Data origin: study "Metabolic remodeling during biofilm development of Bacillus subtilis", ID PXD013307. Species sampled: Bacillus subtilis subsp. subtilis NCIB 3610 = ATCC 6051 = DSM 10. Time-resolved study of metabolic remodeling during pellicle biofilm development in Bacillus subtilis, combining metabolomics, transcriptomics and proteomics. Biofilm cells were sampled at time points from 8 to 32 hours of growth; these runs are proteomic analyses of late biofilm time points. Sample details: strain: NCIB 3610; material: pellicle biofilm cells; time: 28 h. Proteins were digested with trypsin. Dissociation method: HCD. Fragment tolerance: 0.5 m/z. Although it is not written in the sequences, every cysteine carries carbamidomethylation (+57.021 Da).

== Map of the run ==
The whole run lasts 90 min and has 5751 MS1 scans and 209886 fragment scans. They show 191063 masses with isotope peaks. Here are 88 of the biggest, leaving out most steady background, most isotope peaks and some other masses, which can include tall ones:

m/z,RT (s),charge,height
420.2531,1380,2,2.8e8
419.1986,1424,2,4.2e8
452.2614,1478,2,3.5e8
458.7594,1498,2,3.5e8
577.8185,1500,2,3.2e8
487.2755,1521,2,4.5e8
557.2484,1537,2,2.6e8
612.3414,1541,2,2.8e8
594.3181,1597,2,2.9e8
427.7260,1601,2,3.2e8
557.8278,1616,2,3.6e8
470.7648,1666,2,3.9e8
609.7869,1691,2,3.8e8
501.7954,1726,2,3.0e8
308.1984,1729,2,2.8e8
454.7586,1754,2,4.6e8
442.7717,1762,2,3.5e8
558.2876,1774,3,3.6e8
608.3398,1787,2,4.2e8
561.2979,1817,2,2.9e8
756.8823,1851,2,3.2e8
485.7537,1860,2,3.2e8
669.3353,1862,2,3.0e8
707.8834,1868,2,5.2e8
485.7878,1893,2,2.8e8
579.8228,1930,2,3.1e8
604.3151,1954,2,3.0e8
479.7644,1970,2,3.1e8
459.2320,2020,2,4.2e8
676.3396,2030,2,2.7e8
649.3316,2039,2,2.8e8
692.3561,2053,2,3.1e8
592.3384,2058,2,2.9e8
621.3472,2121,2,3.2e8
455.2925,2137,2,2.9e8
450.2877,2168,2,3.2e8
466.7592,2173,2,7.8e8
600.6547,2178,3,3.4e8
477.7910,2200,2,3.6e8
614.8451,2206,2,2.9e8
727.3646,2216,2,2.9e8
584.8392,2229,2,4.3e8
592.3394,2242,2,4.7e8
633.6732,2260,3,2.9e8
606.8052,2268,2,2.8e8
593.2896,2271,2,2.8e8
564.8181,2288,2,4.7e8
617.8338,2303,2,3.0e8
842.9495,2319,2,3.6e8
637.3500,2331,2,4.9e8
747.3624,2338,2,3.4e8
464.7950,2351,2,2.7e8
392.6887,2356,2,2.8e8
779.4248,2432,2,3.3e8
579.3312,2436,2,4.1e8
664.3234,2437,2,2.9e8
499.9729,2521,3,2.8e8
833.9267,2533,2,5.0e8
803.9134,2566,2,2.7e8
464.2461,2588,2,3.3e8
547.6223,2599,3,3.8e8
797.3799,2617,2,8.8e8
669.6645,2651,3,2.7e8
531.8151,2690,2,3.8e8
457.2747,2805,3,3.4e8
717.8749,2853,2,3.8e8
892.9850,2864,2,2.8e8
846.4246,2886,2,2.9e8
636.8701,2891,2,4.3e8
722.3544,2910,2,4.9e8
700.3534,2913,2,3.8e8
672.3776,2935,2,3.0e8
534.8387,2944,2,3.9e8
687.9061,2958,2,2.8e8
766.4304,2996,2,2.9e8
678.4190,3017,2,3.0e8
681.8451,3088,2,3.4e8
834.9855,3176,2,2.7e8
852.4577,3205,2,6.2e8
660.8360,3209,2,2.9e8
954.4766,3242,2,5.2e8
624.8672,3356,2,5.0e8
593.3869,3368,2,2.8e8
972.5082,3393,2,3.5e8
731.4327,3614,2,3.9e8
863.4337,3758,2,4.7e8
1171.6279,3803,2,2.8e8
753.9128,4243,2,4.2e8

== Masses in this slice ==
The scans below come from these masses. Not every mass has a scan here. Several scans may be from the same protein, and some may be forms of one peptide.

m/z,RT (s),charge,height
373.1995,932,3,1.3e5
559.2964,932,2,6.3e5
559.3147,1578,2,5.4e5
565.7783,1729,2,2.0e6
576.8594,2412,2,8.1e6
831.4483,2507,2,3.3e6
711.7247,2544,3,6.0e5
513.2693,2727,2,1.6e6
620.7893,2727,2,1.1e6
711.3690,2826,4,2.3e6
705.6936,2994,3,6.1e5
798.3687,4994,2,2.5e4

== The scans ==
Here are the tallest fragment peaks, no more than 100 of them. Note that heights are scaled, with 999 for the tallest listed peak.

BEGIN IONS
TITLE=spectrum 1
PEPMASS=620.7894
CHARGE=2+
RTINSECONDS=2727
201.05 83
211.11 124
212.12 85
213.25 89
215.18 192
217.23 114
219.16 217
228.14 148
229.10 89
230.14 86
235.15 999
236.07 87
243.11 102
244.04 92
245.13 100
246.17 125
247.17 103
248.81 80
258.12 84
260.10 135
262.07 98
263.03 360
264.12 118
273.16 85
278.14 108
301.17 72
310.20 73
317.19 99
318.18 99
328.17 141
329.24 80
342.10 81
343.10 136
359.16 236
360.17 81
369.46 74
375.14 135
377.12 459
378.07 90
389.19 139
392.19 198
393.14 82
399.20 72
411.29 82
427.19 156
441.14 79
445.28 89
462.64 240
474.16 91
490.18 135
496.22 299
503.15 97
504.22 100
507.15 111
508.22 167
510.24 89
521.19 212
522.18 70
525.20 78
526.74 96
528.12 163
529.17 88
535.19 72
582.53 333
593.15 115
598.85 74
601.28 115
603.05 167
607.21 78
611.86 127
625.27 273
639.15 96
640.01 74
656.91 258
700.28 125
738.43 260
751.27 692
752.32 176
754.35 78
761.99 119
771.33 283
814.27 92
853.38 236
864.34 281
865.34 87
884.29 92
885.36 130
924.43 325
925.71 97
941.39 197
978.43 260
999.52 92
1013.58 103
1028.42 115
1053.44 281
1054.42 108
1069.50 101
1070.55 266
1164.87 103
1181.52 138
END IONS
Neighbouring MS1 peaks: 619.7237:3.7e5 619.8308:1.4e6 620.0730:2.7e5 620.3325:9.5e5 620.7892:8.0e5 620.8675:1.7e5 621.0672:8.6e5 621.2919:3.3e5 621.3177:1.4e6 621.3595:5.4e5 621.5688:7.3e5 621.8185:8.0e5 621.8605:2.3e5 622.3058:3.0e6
Shortlist:
#1 DFNLMVENMK: near certain
From: Methyl-accepting chemotaxis protein McpC (mcpC, P54576)
Ion assignments: y2+ at 278.14, y3+ at 392.19, y4+ at 521.19, y6+ at 751.27, y7+ at 864.34, y8+ at 978.43, b2+ at 263.03, b3+ at 377.12, b4+ at 490.18, y2-H2O+ at 260.10, y3-NH3+ at 375.14, y4-H2O+ at 503.15, y4-NH3+ at 504.22, b2-H2O+ at 245.13, b3-H2O+ at 359.16, a2+ at 235.15, precursor-H2O++ at 611.86, b3+ iso1 at 378.07, y4+ iso1 at 522.18, y6+ iso1 at 752.32, y7+ iso1 at 865.34

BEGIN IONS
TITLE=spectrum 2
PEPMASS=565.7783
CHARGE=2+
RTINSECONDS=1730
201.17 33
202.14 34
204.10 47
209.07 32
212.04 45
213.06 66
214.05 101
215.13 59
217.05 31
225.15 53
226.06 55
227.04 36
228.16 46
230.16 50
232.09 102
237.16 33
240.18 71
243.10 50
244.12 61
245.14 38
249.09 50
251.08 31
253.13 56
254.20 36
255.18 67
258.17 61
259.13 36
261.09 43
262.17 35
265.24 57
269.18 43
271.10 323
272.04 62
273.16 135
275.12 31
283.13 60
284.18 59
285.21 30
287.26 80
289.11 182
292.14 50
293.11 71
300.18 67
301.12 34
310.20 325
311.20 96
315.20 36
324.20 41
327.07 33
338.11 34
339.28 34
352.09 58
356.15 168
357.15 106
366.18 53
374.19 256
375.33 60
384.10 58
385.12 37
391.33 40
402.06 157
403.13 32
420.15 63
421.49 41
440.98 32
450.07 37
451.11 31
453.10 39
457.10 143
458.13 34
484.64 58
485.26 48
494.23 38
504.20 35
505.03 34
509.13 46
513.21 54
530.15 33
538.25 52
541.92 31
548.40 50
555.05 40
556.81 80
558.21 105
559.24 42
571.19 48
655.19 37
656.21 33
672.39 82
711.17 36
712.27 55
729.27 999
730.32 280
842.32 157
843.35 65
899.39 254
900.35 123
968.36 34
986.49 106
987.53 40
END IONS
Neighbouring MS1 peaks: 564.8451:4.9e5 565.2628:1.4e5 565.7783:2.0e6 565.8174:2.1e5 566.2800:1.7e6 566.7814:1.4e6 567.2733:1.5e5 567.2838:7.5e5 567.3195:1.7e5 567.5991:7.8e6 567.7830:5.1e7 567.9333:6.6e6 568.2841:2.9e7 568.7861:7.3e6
Shortlist:
#1 SGSGIGNTFYK: near certain
From: PTS system fructose-specific EIIABC component (fruA, P71012)
Ion assignments: y2+ at 310.20, y3+ at 457.10, y4+ at 558.21, y5+ at 672.39, y6+ at 729.27, y7+ at 842.32, y8+ at 899.39, y9+ at 986.49, b3+ at 232.09, b4+ at 289.11, b5+ at 402.06, y6-H2O++ at 356.15, b3-H2O+ at 214.05, b4-H2O+ at 271.10, b5-H2O+ at 384.10, a3+ at 204.10, a4+ at 261.09, a5+ at 374.19, precursor-H2O++ at 556.81, b5+ iso1 at 403.13, y3+ iso1 at 458.13, y4+ iso1 at 559.24, y6+ iso1 at 730.32, y7+ iso1 at 843.35, y8+ iso1 at 900.35, y9+ iso1 at 987.53

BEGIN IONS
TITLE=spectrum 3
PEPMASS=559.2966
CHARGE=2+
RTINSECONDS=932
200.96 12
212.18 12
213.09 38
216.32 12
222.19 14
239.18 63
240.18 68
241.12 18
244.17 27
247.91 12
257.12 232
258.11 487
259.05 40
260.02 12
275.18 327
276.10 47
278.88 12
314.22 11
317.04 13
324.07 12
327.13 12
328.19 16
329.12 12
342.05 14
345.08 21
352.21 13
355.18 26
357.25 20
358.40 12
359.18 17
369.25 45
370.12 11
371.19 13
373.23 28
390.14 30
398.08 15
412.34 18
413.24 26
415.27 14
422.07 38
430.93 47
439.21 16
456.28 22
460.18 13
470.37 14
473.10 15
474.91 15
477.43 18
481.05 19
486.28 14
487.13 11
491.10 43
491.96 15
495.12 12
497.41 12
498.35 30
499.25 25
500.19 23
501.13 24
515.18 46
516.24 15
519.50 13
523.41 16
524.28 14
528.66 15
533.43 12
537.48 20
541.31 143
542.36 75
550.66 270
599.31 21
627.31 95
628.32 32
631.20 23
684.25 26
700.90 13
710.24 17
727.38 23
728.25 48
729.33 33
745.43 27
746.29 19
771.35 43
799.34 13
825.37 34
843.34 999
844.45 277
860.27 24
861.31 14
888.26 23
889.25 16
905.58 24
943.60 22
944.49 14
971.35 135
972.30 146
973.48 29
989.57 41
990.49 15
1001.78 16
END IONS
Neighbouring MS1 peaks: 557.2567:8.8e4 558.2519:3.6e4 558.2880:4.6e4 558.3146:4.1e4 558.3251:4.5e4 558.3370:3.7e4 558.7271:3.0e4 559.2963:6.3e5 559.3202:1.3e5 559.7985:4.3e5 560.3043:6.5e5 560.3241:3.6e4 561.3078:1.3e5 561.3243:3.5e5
Shortlist:
#1 VIREETDQK: near certain
From: RNA-binding protein KhpA (khpA, O31738)
Ion assignments: y2+ at 275.18, y3+ at 390.14, y4+ at 491.10, b2+ at 213.09, b3+ at 369.25, b4+ at 498.35, b5+ at 627.31, b6+ at 728.25, b7+ at 843.34, b8+ at 971.35, y2-H2O+ at 257.12, y2-NH3+ at 258.11, y7-NH3+ at 888.26, b7-H2O+ at 825.37, a5+ at 599.31, b3+ iso1 at 370.12, y4+ iso1 at 491.96, b5+ iso1 at 628.32, b7+ iso1 at 844.45, y7-NH3+ iso1 at 889.25

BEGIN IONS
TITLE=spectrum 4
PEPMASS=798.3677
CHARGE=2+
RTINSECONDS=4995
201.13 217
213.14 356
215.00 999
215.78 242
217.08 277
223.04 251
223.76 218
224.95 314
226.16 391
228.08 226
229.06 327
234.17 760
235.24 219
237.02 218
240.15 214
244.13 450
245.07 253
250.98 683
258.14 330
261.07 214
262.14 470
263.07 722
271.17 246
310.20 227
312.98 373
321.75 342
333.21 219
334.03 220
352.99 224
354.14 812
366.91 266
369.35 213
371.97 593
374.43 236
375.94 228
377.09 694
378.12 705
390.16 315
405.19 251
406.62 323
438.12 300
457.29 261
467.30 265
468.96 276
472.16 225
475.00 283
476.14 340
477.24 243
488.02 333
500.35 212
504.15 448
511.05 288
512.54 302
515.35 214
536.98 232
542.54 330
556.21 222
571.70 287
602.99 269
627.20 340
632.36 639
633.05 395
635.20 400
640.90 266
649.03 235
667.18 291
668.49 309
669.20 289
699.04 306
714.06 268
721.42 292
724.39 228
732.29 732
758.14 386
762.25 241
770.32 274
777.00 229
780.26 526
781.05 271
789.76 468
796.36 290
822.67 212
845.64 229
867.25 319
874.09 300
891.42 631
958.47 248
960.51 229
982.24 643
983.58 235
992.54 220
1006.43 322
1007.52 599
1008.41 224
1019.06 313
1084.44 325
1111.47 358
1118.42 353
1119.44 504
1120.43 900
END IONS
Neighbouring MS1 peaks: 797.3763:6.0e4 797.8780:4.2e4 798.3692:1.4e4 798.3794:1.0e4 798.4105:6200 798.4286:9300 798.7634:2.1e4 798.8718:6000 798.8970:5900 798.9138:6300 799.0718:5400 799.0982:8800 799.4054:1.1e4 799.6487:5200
Shortlist: unassigned

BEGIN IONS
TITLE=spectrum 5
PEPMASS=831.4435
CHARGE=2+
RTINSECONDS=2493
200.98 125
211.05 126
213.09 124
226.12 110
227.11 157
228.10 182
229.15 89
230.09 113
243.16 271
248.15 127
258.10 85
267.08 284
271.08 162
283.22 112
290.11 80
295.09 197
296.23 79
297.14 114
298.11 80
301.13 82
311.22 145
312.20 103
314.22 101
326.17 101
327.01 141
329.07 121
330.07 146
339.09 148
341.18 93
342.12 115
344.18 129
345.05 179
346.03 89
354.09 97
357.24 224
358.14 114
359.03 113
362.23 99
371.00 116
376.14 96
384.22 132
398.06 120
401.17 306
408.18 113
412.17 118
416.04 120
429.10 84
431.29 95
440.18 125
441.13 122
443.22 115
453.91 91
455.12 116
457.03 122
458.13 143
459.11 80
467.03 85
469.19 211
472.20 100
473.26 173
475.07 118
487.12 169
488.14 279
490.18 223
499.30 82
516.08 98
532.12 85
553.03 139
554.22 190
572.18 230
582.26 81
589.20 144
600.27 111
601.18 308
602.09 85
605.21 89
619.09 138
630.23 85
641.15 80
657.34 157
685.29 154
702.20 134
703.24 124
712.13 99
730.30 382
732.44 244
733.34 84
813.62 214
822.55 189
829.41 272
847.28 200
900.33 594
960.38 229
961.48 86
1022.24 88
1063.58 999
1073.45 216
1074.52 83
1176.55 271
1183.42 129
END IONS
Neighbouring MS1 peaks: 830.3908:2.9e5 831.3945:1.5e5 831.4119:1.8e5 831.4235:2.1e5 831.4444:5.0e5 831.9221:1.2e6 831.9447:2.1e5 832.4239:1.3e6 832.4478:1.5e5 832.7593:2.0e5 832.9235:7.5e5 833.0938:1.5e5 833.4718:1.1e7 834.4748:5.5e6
Shortlist:
#1 KVETMLLDLENQTK: near certain
From: Methyl-accepting chemotaxis protein McpC (mcpC, P54576)
Ion assignments: y2+ at 248.15, y3+ at 376.14, y4+ at 490.18, y5+ at 619.09, y6+ at 732.44, y7+ at 847.28, y8+ at 960.38, y9+ at 1073.45, b2+ at 228.10, b3+ at 357.24, b4+ at 458.13, b5+ at 589.20, b6+ at 702.20, y5-H2O+ at 601.18, b2-NH3+ at 211.05, b3-H2O+ at 339.09, b4-H2O+ at 440.18, b5-NH3+ at 572.18, b6-NH3+ at 685.29, a3+ at 329.07, precursor-H2O++ at 822.55, y5-H2O+ iso1 at 602.09, y6+ iso1 at 733.34, y8+ iso1 at 961.48, y9+ iso1 at 1074.52

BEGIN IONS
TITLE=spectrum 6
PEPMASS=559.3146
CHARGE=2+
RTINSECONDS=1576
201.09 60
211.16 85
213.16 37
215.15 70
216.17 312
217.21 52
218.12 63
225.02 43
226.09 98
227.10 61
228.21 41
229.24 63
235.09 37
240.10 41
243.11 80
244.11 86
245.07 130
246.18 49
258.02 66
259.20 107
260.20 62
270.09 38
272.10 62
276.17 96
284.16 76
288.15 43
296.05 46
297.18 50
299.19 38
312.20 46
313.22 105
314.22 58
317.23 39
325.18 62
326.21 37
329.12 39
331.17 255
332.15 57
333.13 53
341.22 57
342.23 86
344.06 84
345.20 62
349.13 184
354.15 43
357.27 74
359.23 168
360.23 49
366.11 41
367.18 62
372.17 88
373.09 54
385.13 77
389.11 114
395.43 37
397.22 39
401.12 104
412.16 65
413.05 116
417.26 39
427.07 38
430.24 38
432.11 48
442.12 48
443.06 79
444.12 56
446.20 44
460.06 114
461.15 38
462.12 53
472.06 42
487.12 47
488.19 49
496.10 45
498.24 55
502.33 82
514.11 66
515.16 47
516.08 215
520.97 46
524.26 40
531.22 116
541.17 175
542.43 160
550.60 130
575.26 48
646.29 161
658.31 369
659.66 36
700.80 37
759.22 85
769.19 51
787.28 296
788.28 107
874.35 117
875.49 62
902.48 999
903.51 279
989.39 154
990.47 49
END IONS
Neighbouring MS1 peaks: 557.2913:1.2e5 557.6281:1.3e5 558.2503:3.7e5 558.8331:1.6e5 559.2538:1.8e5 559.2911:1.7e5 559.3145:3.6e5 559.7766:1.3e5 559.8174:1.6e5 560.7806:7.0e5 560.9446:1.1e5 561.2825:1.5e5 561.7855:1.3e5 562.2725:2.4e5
Shortlist:
#1 SKDEVGILTR: near certain
From: Methyl-accepting chemotaxis protein McpC (mcpC, P54576)
Ion assignments: y2+ at 276.17, y3+ at 389.11, y4+ at 502.33, y6+ at 658.31, y7+ at 787.28, y8+ at 902.48, b2+ at 216.17, b3+ at 331.17, b4+ at 460.06, y2-H2O+ at 258.02, y3-NH3+ at 372.17, b3-H2O+ at 313.22, b4-H2O+ at 442.12, b4-NH3+ at 443.06, a4+ at 432.11, b5-H2O+ or y5-H2O+ at 541.17, b4+ iso1 at 461.15, y7+ iso1 at 788.28, y8+ iso1 at 903.51

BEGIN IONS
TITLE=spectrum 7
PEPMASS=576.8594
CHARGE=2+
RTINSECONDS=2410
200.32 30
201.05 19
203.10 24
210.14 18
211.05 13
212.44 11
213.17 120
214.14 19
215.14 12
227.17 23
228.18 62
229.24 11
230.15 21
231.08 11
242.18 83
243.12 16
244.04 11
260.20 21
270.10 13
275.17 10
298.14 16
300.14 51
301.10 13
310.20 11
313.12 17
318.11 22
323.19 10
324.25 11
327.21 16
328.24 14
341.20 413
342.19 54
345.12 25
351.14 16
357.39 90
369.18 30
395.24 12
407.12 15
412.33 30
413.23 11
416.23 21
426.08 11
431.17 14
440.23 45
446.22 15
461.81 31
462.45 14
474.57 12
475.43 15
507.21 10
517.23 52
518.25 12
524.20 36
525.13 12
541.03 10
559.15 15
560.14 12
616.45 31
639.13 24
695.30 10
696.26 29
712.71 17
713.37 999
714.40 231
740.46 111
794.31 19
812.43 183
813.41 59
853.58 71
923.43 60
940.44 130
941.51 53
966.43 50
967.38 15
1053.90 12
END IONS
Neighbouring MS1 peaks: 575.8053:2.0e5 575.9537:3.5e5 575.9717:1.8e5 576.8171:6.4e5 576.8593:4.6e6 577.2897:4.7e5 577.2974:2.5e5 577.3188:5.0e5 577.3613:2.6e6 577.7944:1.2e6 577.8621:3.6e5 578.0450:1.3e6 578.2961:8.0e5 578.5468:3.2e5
Shortlist:
#1 VLQVPVTAGIR: near certain
From: PTS system fructose-specific EIIABC component (fruA, P71012)
Ion assignments: y3+ at 345.12, y4+ at 416.23, y5+ at 517.23, y6+ at 616.45, y7+ at 713.37, y7++ at 357.39, y8+ at 812.43, y9+ at 940.44, b2+ at 213.17, b3+ at 341.20, b4+ at 440.23, y7-NH3+ at 696.26, y9-NH3+ at 923.43, a4+ at 412.33, y5+ iso1 at 518.25, y7+ iso1 at 714.40, y8+ iso1 at 813.41, y9+ iso1 at 941.51

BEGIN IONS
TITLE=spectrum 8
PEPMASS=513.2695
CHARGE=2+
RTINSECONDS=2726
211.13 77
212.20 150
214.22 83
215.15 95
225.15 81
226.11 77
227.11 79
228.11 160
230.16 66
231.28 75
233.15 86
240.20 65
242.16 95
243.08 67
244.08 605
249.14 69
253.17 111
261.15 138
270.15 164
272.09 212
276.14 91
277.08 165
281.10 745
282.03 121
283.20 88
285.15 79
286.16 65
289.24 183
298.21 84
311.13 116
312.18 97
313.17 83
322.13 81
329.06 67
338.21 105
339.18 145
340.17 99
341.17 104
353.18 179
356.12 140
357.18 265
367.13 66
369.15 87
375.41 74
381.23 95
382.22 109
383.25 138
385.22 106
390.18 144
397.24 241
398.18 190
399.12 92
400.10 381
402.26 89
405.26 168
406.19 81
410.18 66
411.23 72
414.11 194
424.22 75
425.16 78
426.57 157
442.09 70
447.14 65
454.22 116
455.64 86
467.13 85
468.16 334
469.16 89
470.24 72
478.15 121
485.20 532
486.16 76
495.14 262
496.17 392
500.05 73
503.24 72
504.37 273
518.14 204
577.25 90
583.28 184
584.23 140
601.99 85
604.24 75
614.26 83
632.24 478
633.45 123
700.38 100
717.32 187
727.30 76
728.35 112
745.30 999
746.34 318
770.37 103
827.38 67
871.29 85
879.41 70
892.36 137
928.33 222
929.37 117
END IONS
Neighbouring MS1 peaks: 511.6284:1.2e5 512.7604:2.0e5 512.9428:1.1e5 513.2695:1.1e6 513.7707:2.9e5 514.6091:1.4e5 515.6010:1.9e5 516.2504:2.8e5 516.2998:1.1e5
Shortlist:
#1 KVQFEIFD: near certain
From: RNA-binding protein KhpA (khpA, O31738)
Ion assignments: y2+ at 281.10, b2+ at 228.11, b3+ at 356.12, b4+ at 503.24, b5+ at 632.24, b6+ at 745.30, b7+ at 892.36, y7-H2O+ at 879.41, b2-NH3+ at 211.13, b3-H2O+ at 338.21, b3-NH3+ at 339.18, b4-H2O+ at 485.20, b5-H2O+ at 614.26, b6-H2O+ at 727.30, b6-NH3+ at 728.35, a5+ at 604.24, precursor-H2O++ at 504.37, b6+ iso1 at 746.34

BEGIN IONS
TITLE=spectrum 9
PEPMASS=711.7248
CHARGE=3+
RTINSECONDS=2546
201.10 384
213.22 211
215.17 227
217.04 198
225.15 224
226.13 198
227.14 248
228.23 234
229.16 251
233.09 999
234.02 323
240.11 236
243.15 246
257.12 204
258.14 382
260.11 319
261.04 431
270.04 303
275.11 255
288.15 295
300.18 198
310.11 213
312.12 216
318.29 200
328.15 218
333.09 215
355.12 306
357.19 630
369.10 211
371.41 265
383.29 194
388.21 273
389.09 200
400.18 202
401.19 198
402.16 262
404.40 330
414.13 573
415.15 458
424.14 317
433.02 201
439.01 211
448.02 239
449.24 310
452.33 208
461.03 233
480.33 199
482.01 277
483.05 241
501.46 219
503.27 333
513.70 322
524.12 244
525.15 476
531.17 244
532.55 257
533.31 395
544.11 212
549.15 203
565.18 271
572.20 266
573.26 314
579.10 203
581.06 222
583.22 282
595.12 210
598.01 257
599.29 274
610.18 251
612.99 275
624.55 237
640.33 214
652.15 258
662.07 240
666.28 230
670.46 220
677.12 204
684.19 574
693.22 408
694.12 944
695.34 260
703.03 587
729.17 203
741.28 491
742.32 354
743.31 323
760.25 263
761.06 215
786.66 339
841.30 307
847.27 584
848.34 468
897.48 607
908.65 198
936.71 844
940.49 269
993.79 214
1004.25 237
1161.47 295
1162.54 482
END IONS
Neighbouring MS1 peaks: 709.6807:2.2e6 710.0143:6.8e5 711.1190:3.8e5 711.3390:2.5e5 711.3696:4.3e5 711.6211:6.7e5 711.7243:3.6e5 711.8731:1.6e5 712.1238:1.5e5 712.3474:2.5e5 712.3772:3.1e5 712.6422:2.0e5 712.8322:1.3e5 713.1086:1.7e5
Shortlist:
#1 HKLTAQEIEDAPAIIVAADK: near certain
From: PTS system fructose-specific EIIABC component (fruA, P71012)
Ion assignments: y3+ at 333.09, y4+ at 404.40, y5+ at 503.27, y9+ at 897.48, b4+ at 480.33, b10++ at 583.22, b13++ at 703.03, b18++ at 936.71, y6-NH3+ at 599.29

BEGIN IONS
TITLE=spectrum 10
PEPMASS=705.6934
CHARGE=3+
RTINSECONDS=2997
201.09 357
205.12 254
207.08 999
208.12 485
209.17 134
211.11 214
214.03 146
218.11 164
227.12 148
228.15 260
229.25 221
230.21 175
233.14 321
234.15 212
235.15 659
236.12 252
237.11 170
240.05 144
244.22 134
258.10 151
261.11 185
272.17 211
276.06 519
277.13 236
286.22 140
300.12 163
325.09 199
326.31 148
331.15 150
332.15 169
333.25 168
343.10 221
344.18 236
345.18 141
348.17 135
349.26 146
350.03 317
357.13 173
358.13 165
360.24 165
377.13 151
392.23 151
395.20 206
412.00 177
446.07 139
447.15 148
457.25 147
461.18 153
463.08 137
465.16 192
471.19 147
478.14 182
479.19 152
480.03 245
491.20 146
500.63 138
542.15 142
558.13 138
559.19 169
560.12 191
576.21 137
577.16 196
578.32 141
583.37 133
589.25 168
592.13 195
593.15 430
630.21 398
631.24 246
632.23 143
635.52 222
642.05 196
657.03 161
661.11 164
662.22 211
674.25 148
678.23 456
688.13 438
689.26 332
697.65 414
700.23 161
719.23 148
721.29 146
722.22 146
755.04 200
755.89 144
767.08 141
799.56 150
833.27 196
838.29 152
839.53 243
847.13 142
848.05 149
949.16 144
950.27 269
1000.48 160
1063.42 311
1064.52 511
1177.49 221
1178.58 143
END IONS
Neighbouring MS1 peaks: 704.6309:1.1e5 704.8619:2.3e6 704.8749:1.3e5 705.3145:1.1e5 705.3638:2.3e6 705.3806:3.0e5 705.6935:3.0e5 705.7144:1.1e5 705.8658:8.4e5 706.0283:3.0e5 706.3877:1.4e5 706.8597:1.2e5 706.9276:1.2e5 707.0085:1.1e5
Shortlist:
#1 GFAFLADASGNLLAHPSNQGK: near certain
From: Methyl-accepting chemotaxis protein McpC (mcpC, P54576)
Ion assignments: y3+ at 332.15, y4+ at 446.07, y6+ at 630.21, y8+ at 838.29, y10+ at 1064.52, y14++ at 697.65, y15++ at 755.04, y17++ at 847.13, b2+ at 205.12, b3+ at 276.06, b7+ at 722.22

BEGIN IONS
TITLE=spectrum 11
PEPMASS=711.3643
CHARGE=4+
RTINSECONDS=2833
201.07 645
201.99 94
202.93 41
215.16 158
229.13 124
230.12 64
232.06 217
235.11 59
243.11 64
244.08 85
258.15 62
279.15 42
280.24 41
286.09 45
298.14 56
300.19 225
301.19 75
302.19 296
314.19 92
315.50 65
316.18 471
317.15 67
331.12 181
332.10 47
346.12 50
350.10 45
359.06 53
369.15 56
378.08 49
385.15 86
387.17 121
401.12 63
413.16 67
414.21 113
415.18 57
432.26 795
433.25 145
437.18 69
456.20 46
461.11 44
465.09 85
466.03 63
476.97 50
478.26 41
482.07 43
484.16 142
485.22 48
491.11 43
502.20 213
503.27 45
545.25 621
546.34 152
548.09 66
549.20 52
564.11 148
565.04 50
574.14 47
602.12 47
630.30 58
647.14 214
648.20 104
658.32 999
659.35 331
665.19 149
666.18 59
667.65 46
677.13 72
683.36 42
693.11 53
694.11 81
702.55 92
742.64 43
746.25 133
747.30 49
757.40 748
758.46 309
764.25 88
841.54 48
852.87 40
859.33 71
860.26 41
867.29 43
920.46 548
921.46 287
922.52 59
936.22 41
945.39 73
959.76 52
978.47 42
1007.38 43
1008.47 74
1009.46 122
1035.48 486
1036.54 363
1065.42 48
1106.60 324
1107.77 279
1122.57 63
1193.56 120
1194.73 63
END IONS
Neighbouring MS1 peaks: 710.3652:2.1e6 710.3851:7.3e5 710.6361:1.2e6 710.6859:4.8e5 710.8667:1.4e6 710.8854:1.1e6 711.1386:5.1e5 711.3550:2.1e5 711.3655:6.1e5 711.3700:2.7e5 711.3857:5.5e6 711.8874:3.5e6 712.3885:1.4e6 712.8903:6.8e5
Shortlist:
#1 AEIAEADTSSELIVSEAKNLLGYQYK: toss-up
From: Gamma-DL-glutamyl hydrolase (pgdS, P96740), if the peptide is right
Ion assignments: y5+ at 658.32, y9++ at 564.11, y13++ at 757.40, b2+ at 201.07, b3+ at 314.19, b4+ at 385.15, a3+ at 286.09, y5+ iso1 at 659.35

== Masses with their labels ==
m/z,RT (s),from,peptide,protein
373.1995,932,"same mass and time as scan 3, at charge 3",VIREETDQK,khpA
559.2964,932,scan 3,VIREETDQK,khpA
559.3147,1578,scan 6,SKDEVGILTR,mcpC
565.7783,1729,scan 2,SGSGIGNTFYK,fruA
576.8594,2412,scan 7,VLQVPVTAGIR,fruA
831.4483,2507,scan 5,KVETMLLDLENQTK,mcpC
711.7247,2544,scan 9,HKLTAQEIEDAPAIIVAADK,fruA
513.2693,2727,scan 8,KVQFEIFD,khpA
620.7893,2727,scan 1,DFNLMVENMK,mcpC
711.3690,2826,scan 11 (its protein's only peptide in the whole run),AEIAEADTSSELIVSEAKNLLGYQYK (only a guess),"pgdS, if the peptide is right (rests on one peptide)"
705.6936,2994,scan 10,GFAFLADASGNLLAHPSNQGK,mcpC
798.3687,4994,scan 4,unlabelled,-

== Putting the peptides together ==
- Scans 1, 5, 6 and 10: 4 peptides of Methyl-accepting chemotaxis protein McpC (mcpC, P54576). These scans cover residues 200-220, 327-346 and 456-469 of its 655 residues.
- Scans 2, 7 and 9: 3 peptides of PTS system fructose-specific EIIABC component (fruA, P71012). These scans cover residues 215-234, 246-256 and 293-303 of its 635 residues.
- Scans 3 and 8: 2 peptides of RNA-binding protein KhpA (khpA, O31738). These scans cover residues 26-34 and 74-81 of its 81 residues.